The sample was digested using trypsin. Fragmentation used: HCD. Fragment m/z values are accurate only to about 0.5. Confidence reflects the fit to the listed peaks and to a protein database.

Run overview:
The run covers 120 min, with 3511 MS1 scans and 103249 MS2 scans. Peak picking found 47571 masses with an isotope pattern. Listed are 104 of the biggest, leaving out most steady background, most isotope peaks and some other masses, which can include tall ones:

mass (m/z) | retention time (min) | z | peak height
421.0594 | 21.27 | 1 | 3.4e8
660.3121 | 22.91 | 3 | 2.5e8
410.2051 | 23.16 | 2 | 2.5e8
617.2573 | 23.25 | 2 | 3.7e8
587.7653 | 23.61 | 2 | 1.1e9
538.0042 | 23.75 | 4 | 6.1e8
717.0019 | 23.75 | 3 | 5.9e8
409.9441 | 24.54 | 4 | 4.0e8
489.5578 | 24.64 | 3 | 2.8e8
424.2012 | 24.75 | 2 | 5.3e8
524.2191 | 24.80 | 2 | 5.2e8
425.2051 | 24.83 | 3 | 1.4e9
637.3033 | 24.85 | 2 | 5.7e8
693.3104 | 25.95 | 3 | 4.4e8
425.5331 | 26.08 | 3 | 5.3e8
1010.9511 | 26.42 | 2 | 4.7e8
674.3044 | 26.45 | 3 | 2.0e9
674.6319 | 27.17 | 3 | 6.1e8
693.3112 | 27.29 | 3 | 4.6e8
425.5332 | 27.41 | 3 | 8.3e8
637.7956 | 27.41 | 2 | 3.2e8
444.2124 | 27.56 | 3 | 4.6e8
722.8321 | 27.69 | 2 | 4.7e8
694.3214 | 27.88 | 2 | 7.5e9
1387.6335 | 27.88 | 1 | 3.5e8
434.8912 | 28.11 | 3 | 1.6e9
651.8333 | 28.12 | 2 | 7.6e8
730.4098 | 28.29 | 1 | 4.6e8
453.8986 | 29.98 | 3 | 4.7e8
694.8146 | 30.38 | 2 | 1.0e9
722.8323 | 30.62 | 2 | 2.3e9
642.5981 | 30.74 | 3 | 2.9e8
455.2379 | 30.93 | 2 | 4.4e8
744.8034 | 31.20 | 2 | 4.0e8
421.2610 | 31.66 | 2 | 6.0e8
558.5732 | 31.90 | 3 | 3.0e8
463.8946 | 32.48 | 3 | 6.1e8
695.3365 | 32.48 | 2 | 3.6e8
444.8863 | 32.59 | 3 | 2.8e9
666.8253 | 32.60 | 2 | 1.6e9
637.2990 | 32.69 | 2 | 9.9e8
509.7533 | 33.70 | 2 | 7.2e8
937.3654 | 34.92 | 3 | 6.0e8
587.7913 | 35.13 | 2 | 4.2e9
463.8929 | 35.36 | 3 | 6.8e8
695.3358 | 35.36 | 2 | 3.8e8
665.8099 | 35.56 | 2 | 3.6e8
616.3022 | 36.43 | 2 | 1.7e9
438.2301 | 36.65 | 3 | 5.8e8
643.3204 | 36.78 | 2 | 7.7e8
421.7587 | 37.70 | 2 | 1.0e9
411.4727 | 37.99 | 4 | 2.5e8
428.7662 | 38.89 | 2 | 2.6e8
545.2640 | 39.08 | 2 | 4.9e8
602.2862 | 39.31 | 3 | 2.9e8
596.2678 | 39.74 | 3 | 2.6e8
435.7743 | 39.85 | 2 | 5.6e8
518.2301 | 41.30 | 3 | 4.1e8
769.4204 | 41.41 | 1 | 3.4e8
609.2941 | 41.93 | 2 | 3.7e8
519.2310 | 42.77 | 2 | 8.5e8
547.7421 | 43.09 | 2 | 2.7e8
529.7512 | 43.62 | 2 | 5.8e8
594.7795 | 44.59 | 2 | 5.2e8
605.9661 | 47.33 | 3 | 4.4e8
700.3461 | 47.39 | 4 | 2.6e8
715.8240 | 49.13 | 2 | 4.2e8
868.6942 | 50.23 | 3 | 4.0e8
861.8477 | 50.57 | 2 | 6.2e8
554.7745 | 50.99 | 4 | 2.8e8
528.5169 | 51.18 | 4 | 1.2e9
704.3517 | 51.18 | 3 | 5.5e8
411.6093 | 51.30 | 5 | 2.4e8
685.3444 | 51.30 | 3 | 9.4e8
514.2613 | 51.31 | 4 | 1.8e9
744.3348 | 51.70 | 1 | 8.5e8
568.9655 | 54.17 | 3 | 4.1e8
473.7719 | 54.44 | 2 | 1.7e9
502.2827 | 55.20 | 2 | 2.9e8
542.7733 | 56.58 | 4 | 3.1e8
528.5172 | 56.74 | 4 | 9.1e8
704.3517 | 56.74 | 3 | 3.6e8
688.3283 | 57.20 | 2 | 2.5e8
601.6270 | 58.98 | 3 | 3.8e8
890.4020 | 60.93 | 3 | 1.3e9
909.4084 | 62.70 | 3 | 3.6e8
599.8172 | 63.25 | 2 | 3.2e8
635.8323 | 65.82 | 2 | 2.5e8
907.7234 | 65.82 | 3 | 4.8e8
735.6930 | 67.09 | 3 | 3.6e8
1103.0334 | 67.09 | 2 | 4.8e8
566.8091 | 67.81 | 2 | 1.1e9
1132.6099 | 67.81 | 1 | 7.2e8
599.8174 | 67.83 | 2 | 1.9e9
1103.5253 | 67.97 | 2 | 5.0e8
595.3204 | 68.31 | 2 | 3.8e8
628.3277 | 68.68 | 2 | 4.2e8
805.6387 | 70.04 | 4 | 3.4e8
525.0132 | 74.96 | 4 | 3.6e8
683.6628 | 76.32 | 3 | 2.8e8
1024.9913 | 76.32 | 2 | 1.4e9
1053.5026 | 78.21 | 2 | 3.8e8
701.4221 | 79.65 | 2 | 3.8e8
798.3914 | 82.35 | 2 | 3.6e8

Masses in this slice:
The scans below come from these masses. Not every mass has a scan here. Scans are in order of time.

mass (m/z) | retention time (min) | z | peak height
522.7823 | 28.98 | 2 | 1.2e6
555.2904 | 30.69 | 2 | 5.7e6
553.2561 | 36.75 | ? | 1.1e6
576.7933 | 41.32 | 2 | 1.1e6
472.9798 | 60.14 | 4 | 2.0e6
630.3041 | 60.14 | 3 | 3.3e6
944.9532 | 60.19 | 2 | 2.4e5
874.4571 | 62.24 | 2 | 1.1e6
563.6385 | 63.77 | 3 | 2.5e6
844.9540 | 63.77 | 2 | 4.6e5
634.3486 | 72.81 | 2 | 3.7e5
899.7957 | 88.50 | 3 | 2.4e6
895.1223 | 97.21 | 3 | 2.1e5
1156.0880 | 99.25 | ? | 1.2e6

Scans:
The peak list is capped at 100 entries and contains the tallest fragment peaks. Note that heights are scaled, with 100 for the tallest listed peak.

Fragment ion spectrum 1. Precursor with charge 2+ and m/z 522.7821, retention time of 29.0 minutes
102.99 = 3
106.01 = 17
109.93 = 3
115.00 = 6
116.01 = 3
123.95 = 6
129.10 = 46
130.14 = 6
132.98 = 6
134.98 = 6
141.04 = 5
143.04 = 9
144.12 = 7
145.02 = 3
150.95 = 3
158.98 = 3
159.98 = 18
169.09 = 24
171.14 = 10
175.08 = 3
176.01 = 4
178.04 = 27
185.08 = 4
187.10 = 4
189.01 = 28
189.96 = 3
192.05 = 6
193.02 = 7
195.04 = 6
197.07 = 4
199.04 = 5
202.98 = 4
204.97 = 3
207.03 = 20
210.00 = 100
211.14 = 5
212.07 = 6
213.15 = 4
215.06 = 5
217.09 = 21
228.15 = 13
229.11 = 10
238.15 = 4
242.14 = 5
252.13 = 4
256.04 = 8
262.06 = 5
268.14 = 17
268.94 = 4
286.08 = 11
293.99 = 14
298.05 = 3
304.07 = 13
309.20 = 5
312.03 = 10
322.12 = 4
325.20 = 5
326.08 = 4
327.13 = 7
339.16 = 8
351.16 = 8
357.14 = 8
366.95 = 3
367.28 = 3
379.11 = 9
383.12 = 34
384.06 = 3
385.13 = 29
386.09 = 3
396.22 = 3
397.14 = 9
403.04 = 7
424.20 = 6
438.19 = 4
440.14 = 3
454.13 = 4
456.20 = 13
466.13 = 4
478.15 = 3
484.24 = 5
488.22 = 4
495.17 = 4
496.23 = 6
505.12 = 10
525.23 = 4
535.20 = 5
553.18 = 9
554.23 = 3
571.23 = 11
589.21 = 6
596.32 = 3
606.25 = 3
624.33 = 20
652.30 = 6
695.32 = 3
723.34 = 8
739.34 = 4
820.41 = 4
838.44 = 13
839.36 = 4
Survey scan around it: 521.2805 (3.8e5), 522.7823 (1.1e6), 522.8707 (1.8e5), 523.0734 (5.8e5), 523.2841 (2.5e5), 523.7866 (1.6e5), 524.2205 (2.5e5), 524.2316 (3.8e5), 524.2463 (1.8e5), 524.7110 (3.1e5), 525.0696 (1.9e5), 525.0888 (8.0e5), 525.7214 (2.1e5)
Suggested sequence: VKVEPAVDTS (very strong)
Fragment assignments:
- y1, 106.01
- y2-H2O, 189.01
- y2, 207.03
- b2-H2O, 210.00
- b2, 228.15
- y3-H2O, 304.07
- b3-H2O, 309.20
- y3, 322.12
- b3, 327.13
- b4-H2O, 438.19
- b4, 456.20
- b5, 553.18
- b5 13C, 554.23
- y6-H2O, 571.23
- y6, 589.21
- b6, 624.33
- b7, 723.34
- b8-H2O, 820.41
- b8, 838.44
- b8 13C, 839.36

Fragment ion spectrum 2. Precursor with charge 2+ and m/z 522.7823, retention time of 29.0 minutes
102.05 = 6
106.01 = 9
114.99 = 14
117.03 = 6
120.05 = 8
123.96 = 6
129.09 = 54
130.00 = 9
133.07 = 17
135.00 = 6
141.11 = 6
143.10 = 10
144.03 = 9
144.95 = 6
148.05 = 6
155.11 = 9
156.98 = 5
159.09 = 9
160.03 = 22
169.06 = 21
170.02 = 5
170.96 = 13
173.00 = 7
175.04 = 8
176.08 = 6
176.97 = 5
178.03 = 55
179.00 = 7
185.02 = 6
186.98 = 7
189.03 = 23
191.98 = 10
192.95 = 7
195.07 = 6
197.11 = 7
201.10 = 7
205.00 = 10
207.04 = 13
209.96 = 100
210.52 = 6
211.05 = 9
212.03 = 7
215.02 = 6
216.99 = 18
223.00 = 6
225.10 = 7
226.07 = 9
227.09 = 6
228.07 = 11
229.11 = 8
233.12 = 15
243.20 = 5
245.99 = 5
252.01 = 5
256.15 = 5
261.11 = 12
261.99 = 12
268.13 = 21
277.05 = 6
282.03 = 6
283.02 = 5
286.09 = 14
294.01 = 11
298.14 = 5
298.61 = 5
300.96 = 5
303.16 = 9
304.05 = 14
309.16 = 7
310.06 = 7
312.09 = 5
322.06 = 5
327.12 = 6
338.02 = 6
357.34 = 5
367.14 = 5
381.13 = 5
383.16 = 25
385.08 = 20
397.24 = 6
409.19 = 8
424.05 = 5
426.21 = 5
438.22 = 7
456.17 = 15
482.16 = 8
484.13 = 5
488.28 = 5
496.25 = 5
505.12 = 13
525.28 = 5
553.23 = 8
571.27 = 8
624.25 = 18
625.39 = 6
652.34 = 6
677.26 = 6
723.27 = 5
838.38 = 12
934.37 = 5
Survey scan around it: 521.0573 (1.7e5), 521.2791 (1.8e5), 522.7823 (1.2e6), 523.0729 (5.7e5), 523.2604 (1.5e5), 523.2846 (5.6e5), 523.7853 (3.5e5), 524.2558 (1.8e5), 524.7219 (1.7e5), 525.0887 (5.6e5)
The same precursor as scan 1 and at about the same time. Shared peaks include scan 1's b4, b5, b6, b7, b8, y1, y2 and y3.
Suggested sequence: VKVEPAVDTS (very strong)
Fragment assignments:
- y1, 106.01
- y2-H2O, 189.03
- y2, 207.04
- b2-H2O, 209.96
- b2, 228.07
- y3-H2O, 304.05
- b3-H2O, 309.16
- y3, 322.06
- b3, 327.12
- b4-H2O, 438.22
- b4, 456.17
- a5, 525.28
- b5, 553.23
- y6-H2O, 571.27
- b6, 624.25
- b6 13C, 625.39
- b7, 723.27
- b8, 838.38

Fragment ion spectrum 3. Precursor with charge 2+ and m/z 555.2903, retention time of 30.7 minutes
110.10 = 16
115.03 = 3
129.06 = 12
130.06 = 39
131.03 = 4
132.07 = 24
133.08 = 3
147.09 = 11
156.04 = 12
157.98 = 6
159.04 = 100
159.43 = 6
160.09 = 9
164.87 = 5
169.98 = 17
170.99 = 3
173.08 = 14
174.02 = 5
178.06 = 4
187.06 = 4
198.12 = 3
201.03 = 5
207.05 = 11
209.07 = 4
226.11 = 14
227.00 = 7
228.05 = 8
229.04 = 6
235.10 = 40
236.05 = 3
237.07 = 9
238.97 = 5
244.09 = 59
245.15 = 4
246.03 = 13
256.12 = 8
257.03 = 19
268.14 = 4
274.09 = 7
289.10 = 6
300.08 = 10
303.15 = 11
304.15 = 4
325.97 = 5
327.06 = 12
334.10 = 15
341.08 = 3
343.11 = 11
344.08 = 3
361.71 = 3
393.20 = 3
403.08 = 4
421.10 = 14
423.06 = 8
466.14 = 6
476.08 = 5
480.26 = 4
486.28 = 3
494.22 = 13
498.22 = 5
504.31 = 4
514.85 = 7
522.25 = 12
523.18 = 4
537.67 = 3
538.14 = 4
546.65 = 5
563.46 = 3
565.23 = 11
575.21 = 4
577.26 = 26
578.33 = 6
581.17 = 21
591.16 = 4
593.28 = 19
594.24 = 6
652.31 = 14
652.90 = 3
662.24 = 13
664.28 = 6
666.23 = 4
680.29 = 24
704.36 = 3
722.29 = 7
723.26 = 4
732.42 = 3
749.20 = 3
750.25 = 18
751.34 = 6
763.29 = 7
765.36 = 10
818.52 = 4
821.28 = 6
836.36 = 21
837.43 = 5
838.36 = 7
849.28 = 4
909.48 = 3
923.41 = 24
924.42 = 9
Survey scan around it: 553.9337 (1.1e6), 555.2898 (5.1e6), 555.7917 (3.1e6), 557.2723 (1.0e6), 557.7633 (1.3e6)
Suggested sequence: WSATSPHVPK (very strong)
Fragment assignments:
- imm H, 110.10
- y1-H2O, 129.06
- y1-NH3, 130.06
- y1, 147.09
- y2-H2O, 226.11
- y2, 244.09
- a2, 246.03
- b2-H2O, 256.12
- b2, 274.09
- b3-H2O, 327.06
- y3, 343.11
- y4, 480.26
- y5, 577.26
- y5 13C, 578.33
- y6, 664.28
- b7-H2O, 749.20
- y7, 765.36
- y8, 836.36
- y8 13C, 837.43
- y9, 923.41
- y9 13C, 924.42

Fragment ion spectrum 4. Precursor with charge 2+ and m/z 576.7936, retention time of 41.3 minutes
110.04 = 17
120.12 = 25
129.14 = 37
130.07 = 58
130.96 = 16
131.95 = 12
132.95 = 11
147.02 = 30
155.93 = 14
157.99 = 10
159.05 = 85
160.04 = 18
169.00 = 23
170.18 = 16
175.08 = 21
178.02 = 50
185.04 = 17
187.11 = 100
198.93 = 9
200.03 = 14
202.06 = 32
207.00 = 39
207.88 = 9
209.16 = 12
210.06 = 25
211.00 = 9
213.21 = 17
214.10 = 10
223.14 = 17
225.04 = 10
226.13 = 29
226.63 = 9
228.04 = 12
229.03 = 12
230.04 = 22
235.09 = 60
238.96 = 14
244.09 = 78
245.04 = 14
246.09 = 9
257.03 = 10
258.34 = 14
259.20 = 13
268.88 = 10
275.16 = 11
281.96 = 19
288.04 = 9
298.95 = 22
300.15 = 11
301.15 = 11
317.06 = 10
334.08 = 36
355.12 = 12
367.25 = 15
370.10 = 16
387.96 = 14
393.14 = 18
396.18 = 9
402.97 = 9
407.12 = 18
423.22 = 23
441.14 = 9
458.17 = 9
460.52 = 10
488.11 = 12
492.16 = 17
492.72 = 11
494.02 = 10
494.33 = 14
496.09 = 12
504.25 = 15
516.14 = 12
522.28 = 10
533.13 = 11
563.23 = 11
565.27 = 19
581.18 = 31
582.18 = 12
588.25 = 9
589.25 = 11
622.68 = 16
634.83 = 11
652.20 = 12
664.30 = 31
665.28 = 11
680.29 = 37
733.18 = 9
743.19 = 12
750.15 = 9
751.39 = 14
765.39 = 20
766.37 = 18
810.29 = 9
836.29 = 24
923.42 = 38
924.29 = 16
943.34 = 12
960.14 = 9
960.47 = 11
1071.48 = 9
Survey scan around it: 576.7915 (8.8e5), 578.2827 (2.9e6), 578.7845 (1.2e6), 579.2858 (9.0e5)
Compared with scan 3, the neutral mass is about 43.01 Da heavier. Shared peaks include scan 3's y1, y2, y6, y7 and y9. Moved by the same mass: that scan's b2 to 317.06.
Suggested sequence: [Carbamyl]-WSATSPHVPK (strong)
Fragment assignments:
- imm H, 110.04
- y1, 147.02
- imm W, 159.05
- a1, 202.06
- y2-H2O, 226.13
- b1, 230.04
- y2, 244.09
- b2-H2O, 298.95
- b2, 317.06
- b3-H2O, 370.10
- y6, 664.30
- y6 13C, 665.28
- y7, 765.39
- b7, 810.29
- y9, 923.42
- y9 13C, 924.29

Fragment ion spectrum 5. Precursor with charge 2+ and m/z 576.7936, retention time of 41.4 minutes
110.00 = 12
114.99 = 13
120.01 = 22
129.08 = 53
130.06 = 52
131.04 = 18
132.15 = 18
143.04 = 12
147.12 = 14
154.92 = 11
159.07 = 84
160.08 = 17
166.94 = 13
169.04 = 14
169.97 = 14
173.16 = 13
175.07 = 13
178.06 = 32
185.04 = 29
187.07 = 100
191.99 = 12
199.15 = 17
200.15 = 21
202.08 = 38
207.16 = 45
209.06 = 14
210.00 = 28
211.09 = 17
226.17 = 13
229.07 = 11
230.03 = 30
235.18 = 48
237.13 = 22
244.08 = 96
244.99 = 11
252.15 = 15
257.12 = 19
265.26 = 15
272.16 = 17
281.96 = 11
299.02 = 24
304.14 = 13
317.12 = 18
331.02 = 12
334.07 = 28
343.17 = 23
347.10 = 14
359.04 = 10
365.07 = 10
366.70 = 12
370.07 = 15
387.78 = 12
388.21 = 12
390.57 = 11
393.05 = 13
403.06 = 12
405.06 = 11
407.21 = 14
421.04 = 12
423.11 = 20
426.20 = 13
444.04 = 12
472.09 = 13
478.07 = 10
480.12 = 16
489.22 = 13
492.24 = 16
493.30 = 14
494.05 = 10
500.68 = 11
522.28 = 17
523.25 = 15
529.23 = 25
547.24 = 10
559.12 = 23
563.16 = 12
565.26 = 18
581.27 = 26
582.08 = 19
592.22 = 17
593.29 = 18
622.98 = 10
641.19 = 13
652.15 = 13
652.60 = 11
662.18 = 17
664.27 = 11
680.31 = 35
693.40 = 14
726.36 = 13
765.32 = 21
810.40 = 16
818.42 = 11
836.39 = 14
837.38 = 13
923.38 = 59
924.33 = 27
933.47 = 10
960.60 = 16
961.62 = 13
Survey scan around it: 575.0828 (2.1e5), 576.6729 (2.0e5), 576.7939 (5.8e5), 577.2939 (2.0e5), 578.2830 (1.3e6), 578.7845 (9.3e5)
Same precursor as scan 4 and at about the same time. Shared peaks include that scan's b1, b2, y1, y2, y6, y7 and y9.
Suggested sequence: [Carbamyl]-WSATSPHVPK (strong)
Fragment assignments:
- imm H, 110.00
- y1-H2O, 129.08
- y1, 147.12
- imm W, 159.07
- a1, 202.08
- b1, 230.03
- y2, 244.08
- b2-H2O, 299.02
- b2, 317.12
- y3, 343.17
- b3-H2O, 370.07
- b3, 388.21
- y4, 480.12
- b4, 489.22
- y6, 664.27
- y7, 765.32
- y8-H2O, 818.42
- y8, 836.39
- y9, 923.38
- y9 13C, 924.33

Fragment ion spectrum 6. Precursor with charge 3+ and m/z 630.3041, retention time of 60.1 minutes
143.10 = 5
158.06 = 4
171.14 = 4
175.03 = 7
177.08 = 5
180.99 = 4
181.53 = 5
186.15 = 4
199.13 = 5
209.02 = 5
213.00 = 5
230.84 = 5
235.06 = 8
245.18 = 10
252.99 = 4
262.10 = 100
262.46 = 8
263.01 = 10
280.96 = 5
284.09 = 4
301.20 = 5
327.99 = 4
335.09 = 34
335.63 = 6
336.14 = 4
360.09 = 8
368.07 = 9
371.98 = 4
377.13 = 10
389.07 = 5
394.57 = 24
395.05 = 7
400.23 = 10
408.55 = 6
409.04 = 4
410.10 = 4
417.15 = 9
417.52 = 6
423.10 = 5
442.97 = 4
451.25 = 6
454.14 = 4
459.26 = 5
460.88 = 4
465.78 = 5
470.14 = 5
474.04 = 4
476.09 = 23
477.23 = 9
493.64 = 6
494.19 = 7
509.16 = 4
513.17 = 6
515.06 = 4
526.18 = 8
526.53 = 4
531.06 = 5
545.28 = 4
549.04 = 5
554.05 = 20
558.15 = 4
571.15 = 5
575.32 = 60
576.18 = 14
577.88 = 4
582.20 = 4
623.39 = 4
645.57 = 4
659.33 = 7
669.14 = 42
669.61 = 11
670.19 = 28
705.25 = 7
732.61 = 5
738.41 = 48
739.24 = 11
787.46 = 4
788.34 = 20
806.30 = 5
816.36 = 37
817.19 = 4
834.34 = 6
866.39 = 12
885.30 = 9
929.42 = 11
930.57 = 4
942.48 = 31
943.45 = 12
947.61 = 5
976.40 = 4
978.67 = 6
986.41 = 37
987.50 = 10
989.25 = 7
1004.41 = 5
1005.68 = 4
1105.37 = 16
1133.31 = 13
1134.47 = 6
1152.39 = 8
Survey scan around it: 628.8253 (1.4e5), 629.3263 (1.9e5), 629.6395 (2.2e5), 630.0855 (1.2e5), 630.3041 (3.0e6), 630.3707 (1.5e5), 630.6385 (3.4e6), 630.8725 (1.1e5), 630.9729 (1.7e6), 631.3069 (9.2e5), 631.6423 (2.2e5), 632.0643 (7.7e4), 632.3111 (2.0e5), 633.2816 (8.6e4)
Suggested sequence: EPAHHDFLGFYVVDSR (very strong)
Fragment assignments:
- y1-NH3, 158.06
- y1, 175.03
- a2, 199.13
- y2-NH3, 245.18
- y2, 262.10
- y3, 377.13
- b4-H2O, 417.15
- y4-NH3, 459.26
- y5, 575.32
- y6, 738.41
- y6 13C, 739.24
- b7-H2O, 816.36
- b7-H2O 13C, 817.19
- b7, 834.34
- y7, 885.30
- b8-H2O, 929.42
- b8-H2O 13C, 930.57
- y8, 942.48
- y8 13C, 943.45
- b9-H2O, 986.41
- b9-H2O 13C, 987.50
- b9, 1004.41

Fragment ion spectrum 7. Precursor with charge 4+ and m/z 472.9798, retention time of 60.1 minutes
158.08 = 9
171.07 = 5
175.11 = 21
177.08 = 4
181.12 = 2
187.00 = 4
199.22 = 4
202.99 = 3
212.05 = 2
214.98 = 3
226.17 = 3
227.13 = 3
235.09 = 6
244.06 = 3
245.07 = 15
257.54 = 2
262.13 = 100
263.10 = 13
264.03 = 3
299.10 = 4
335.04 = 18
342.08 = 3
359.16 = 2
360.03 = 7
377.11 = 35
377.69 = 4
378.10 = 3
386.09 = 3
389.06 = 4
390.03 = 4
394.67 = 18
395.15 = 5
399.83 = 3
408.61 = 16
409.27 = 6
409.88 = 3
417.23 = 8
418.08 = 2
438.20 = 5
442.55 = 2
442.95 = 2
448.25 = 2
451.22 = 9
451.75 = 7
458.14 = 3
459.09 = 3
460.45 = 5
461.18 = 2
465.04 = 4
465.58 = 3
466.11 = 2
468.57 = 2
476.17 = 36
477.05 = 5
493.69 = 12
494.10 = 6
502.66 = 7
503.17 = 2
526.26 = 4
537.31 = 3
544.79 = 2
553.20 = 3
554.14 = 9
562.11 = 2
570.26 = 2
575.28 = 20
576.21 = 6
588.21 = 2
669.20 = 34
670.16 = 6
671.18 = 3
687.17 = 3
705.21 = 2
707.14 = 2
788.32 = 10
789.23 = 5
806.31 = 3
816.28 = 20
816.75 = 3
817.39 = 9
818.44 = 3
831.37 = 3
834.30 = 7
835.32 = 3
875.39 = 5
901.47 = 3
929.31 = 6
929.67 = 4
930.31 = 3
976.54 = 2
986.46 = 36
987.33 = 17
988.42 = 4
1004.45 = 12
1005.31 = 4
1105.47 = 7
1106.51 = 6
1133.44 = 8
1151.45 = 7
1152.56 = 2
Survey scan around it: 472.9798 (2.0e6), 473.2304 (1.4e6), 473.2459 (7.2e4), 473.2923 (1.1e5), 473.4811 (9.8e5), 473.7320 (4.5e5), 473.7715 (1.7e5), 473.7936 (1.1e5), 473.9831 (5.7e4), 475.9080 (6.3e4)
The same neutral mass as scan 6, in a different charge state and at about the same time. Shared peaks include that scan's b7, b9, y1, y2, y3 and y5.
Suggested sequence: EPAHHDFLGFYVVDSR (very strong)
Fragment assignments:
- y1-NH3, 158.08
- y1, 175.11
- b2, 227.13
- y2-H2O, 244.06
- y2-NH3, 245.07
- y2, 262.13
- y3-H2O, 359.16
- y3, 377.11
- b7-H2O++, 408.61
- b4-H2O, 417.23
- b4-H2O 13C, 418.08
- y4, 476.17
- y4 13C, 477.05
- b9-H2O++, 493.69
- b9++, 502.66
- b5-H2O, 554.14
- y5, 575.28
- b6-H2O, 669.20
- b6-H2O 13C, 670.16
- b6, 687.17
- b7-H2O, 816.28
- b7, 834.30
- b7 13C, 835.32
- b9-H2O, 986.46
- b9-H2O 13C, 987.33
- b9, 1004.45
- b9 13C, 1005.31
- b10, 1151.45
- b10 13C, 1152.56

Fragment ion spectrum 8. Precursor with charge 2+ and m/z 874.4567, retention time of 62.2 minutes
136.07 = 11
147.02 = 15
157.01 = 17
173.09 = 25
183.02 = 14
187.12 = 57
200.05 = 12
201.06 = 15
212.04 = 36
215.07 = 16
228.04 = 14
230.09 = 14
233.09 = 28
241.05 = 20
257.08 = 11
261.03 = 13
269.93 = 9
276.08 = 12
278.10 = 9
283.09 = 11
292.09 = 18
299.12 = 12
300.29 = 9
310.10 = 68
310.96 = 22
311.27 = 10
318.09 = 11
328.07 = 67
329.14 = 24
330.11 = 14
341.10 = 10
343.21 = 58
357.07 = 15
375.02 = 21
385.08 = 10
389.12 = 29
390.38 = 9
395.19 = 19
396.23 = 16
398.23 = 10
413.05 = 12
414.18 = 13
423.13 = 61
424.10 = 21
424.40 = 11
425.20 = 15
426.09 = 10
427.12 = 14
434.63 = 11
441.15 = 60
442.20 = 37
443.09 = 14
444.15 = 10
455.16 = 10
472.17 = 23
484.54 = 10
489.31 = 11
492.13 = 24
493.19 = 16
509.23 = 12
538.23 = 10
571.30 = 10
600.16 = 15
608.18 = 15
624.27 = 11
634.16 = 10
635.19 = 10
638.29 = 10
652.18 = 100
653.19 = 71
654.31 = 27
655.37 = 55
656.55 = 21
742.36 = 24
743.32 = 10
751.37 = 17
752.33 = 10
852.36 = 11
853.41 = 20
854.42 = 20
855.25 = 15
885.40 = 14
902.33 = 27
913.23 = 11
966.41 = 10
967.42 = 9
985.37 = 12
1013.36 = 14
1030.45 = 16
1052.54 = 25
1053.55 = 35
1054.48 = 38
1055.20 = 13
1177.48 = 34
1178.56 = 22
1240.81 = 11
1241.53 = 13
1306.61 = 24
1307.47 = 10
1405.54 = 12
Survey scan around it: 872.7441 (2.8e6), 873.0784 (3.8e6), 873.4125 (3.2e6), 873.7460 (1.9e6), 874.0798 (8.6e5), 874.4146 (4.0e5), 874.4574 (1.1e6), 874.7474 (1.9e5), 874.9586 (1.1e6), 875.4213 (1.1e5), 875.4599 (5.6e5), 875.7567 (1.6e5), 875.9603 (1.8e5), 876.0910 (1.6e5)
Suggested sequence: TIQVEFQC[Carbamidomethyl]SPGQILK (very strong)
Fragment assignments:
- y1, 147.02
- a2, 187.12
- b2, 215.07
- b3, 343.21
- a4, 414.18
- b5, 571.30
- y6-NH3, 638.29
- y6, 655.37
- y6 13C, 656.55
- y7, 742.36
- y7 13C, 743.32
- y8-NH3, 885.40
- y8, 902.33
- y9, 1030.45
- y10, 1177.48
- y10 13C, 1178.56
- y11, 1306.61
- y11 13C, 1307.47
- y12, 1405.54

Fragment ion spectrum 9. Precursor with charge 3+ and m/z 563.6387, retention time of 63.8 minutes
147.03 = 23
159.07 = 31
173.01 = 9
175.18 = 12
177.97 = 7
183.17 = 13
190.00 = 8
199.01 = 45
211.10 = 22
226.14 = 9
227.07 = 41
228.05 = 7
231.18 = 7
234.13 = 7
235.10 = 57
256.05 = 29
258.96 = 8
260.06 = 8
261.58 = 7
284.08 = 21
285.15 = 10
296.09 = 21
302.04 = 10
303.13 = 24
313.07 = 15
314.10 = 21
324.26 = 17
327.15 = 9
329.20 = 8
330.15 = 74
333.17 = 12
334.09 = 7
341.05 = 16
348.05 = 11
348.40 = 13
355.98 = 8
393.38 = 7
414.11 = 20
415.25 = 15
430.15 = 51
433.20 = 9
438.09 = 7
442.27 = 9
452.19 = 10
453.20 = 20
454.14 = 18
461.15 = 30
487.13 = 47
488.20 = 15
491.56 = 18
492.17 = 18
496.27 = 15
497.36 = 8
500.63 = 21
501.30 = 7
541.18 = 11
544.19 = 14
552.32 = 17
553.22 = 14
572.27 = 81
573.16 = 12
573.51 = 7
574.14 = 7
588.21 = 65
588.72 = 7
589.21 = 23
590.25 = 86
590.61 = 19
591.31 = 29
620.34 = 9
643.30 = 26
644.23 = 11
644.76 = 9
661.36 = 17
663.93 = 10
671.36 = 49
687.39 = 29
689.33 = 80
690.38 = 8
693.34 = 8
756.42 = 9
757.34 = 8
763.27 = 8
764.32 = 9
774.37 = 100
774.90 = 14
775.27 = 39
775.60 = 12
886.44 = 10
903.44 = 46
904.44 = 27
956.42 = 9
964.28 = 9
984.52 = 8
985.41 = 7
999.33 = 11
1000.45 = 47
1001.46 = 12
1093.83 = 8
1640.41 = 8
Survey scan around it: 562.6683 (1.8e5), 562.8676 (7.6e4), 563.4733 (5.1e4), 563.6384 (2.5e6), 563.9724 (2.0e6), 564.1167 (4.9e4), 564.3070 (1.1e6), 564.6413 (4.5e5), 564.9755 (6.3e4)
Suggested sequence: HPILEVPESVTGPWK (very strong)
Fragment assignments:
- y1, 147.03
- imm W, 159.07
- b4++, 231.18
- b2, 235.10
- b3-H2O, 330.15
- y2, 333.17
- b3, 348.05
- y3, 430.15
- a4, 433.20
- y8++, 452.19
- b4, 461.15
- y4, 487.13
- y4 13C, 488.20
- y9++, 500.63
- y10-H2O++, 541.18
- b5-H2O, 572.27
- b5-H2O 13C, 573.16
- y5, 588.21
- b5, 590.25
- a6, 661.36
- y12++ or b6-H2O, 671.36
- y6, 687.39
- b6, 689.33
- b6 13C, 690.38
- y7, 774.37
- y8, 903.44
- y8 13C, 904.44
- y9, 1000.45
- y9 13C, 1001.46

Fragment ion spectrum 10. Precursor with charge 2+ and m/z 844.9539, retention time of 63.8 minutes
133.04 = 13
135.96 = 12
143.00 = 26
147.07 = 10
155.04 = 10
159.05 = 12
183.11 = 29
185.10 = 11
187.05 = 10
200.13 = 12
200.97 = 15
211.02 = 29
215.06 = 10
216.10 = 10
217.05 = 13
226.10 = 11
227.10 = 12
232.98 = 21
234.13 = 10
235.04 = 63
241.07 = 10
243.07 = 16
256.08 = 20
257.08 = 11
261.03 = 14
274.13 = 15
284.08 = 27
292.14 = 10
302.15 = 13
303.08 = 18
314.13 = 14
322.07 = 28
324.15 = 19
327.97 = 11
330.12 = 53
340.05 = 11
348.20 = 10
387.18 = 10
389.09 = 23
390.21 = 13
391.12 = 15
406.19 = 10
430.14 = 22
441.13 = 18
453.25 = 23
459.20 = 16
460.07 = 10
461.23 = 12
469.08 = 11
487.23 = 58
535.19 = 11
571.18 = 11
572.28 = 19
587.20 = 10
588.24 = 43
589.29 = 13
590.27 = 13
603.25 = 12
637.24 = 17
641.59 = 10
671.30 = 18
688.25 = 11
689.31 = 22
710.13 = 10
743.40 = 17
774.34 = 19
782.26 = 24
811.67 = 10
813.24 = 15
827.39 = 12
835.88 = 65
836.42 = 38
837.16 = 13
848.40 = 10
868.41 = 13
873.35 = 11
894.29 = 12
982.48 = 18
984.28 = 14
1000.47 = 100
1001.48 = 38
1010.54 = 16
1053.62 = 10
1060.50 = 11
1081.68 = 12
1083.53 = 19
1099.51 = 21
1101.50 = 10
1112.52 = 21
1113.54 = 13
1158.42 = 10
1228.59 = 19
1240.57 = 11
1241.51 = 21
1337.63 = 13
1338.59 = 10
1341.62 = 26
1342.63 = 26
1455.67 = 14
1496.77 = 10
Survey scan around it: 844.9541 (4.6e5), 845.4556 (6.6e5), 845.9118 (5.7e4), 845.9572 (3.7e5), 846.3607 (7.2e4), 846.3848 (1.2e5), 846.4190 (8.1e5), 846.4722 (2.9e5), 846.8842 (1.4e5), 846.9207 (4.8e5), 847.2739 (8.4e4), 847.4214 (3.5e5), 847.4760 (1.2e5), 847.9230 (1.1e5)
The same neutral mass as scan 9, at another charge and at about the same time. Shared peaks include scan 9's b5, b6, y1, y3, y4, y5, y7 and y9.
Suggested sequence: HPILEVPESVTGPWK (very strong)
Fragment assignments:
- y1, 147.07
- imm W, 159.05
- b2-H2O, 217.05
- b2, 235.04
- b3-H2O, 330.12
- b3, 348.20
- y3, 430.14
- b4, 461.23
- y4, 487.23
- y5-NH3, 571.18
- b5-H2O, 572.28
- y5, 588.24
- y5 13C, 589.29
- b5, 590.27
- b6-H2O or y12++, 671.30
- b6, 689.31
- y7, 774.34
- prec-H2O++, 835.88
- y9-H2O, 982.48
- y9, 1000.47
- y9 13C, 1001.48
- b10-H2O, 1083.53
- y10, 1099.51
- b10, 1101.50
- y11, 1228.59
- b12-H2O, 1241.51
- y12, 1341.62
- y12 13C, 1342.63

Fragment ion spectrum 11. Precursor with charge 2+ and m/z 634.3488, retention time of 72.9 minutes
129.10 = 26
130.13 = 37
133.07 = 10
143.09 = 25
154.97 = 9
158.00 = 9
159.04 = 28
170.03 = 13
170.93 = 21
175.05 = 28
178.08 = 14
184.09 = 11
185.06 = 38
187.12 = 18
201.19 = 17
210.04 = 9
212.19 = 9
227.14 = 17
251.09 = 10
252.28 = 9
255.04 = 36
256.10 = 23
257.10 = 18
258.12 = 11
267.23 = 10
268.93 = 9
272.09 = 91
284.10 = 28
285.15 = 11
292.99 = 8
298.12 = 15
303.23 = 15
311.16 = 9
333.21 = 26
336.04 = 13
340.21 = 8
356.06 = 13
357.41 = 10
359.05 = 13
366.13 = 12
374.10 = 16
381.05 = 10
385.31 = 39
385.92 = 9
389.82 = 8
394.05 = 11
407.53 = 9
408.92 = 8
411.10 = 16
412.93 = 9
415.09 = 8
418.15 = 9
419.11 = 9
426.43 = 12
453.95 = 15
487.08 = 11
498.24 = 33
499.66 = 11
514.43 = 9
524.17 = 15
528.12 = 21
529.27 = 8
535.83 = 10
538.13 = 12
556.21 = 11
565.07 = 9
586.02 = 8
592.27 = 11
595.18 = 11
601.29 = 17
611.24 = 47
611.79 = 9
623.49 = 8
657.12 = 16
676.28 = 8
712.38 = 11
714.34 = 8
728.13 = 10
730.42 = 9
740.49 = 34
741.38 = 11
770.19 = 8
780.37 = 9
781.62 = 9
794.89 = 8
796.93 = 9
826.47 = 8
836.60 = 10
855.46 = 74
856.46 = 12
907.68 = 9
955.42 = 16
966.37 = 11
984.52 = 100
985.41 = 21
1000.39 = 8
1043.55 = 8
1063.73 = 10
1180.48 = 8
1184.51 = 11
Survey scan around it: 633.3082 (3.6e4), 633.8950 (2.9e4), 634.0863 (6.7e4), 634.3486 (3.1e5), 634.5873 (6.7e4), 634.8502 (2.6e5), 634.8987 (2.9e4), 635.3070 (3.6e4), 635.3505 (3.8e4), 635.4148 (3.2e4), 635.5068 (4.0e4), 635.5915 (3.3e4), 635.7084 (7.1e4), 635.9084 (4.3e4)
Suggested sequence: [Acetyl]-AAVEDELLLPR (very strong)
Fragment assignments:
- y1-NH3, 158.00
- y1, 175.05
- b2, 185.06
- y2-NH3, 255.04
- y2, 272.09
- b3, 284.10
- y3, 385.31
- y4, 498.24
- b5, 528.12
- b5 13C, 529.27
- y5, 611.24
- b6, 657.12
- y6, 740.49
- y6 13C, 741.38
- b7, 770.19
- y7, 855.46
- y7 13C, 856.46
- y8, 984.52
- y8 13C, 985.41

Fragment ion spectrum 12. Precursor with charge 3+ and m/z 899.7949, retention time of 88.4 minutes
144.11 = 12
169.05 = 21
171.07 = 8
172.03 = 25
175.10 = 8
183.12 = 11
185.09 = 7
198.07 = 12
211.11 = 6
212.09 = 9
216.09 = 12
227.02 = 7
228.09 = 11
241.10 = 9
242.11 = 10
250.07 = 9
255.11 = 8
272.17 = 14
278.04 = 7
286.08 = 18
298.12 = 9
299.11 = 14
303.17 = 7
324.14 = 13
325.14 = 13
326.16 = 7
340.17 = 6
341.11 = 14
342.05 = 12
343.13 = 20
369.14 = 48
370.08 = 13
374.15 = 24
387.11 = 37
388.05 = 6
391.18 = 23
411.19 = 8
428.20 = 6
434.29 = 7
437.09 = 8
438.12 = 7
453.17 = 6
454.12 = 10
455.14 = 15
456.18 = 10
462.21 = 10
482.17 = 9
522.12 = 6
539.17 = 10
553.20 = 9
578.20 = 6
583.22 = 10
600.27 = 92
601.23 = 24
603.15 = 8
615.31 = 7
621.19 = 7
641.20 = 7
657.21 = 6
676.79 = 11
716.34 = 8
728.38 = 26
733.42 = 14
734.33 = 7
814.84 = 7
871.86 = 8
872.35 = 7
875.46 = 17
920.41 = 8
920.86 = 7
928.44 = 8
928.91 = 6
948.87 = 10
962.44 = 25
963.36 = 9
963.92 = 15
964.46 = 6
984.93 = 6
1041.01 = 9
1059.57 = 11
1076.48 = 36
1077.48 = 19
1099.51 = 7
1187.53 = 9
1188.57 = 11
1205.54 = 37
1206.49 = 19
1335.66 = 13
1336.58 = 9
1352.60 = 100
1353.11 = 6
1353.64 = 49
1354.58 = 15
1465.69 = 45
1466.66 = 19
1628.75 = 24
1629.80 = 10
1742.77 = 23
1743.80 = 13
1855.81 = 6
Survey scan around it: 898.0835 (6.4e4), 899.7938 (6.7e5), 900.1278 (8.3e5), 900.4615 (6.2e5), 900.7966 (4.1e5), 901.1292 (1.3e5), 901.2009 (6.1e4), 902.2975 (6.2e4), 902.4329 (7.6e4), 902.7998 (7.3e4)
Suggested sequence: [Carbamidomethyl]-GGNTLTGLALNYIFENSFKPEAGAR (moderate)
Fragment assignments:
- b2, 172.03
- y1, 175.10
- y2-H2O, 228.09
- b3, 286.08
- y3, 303.17
- b4-H2O, 369.14
- y4, 374.15
- b4, 387.11
- b4 13C, 388.05
- b5-H2O, 482.17
- b6-H2O or y6-NH3, 583.22
- y6, 600.27
- y11++, 603.15
- b7-NH3, 641.20
- y12++, 676.79
- y7, 728.38
- y13++, 733.42
- y14++, 814.84
- y15++, 871.86
- y8, 875.46
- y16++, 928.44
- y9, 962.44
- y9 13C, 963.36
- y17++, 963.92
- y10-NH3, 1059.57
- y10, 1076.48
- y10 13C, 1077.48
- y20++, 1099.51
- y11-H2O, 1187.53
- y11, 1205.54
- y12, 1352.60
- y13, 1465.69
- y13 13C, 1466.66
- y14, 1628.75
- y14 13C, 1629.80
- y15, 1742.77
- y15 13C, 1743.80
- y16, 1855.81

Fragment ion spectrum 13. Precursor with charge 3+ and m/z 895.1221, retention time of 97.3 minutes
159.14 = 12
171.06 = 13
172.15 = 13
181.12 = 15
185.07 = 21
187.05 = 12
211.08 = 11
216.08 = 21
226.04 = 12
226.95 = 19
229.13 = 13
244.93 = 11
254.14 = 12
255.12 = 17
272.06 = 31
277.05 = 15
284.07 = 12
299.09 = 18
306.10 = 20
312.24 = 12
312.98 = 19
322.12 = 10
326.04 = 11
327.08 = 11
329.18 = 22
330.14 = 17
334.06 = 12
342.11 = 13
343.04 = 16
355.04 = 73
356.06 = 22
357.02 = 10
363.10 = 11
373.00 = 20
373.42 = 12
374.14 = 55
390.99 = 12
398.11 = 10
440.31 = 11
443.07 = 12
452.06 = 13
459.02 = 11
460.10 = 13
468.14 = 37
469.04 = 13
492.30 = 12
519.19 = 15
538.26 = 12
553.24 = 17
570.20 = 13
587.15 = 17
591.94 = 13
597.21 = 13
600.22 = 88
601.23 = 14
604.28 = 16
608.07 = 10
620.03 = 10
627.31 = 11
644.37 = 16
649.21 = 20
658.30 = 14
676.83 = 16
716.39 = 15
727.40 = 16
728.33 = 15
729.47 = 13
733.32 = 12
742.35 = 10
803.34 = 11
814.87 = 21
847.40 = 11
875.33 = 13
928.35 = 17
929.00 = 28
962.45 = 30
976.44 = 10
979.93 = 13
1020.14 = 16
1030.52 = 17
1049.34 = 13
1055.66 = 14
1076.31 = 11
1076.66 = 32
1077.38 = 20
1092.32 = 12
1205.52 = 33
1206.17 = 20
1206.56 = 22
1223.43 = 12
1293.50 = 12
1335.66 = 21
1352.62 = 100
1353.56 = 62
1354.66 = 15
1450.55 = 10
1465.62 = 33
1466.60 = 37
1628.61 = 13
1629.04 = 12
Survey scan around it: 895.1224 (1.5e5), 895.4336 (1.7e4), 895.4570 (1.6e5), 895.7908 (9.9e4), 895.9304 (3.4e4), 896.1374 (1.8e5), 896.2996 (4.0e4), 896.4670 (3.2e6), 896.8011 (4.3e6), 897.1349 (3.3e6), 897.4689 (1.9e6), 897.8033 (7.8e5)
Suggested sequence: [Carbamyl]-GGNTLTGLALNYIFENSFKPEAGAR (strong)
Fragment assignments:
- b3, 272.06
- b4-H2O, 355.04
- b4, 373.00
- y4, 374.14
- b5-H2O, 468.14
- b5-H2O 13C, 469.04
- b6-NH3, 570.20
- b6, 587.15
- y6, 600.22
- y6 13C, 601.23
- b7, 644.37
- y12++, 676.83
- y7, 728.33
- y13++ or y20+++, 733.32
- y14++, 814.87
- y8, 875.33
- y16++, 928.35
- y9, 962.45
- y10, 1076.66
- y11, 1205.52
- y12, 1352.62
- y12 13C, 1353.56
- y13, 1465.62
- y13 13C, 1466.60

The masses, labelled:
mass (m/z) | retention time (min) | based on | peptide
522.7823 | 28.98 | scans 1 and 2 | VKVEPAVDTS
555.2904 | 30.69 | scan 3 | WSATSPHVPK
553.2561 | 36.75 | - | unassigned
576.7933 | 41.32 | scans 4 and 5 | [Carbamyl]-WSATSPHVPK
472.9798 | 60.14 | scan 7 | EPAHHDFLGFYVVDSR
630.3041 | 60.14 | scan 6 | EPAHHDFLGFYVVDSR
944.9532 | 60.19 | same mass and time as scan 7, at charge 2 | EPAHHDFLGFYVVDSR
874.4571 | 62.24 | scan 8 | TIQVEFQC[Carbamidomethyl]SPGQILK
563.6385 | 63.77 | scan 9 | HPILEVPESVTGPWK
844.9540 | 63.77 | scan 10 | HPILEVPESVTGPWK
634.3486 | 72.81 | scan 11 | [Acetyl]-AAVEDELLLPR
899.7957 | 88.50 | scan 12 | [Carbamidomethyl]-GGNTLTGLALNYIFENSFKPEAGAR (uncertain)
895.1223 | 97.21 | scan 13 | [Carbamyl]-GGNTLTGLALNYIFENSFKPEAGAR
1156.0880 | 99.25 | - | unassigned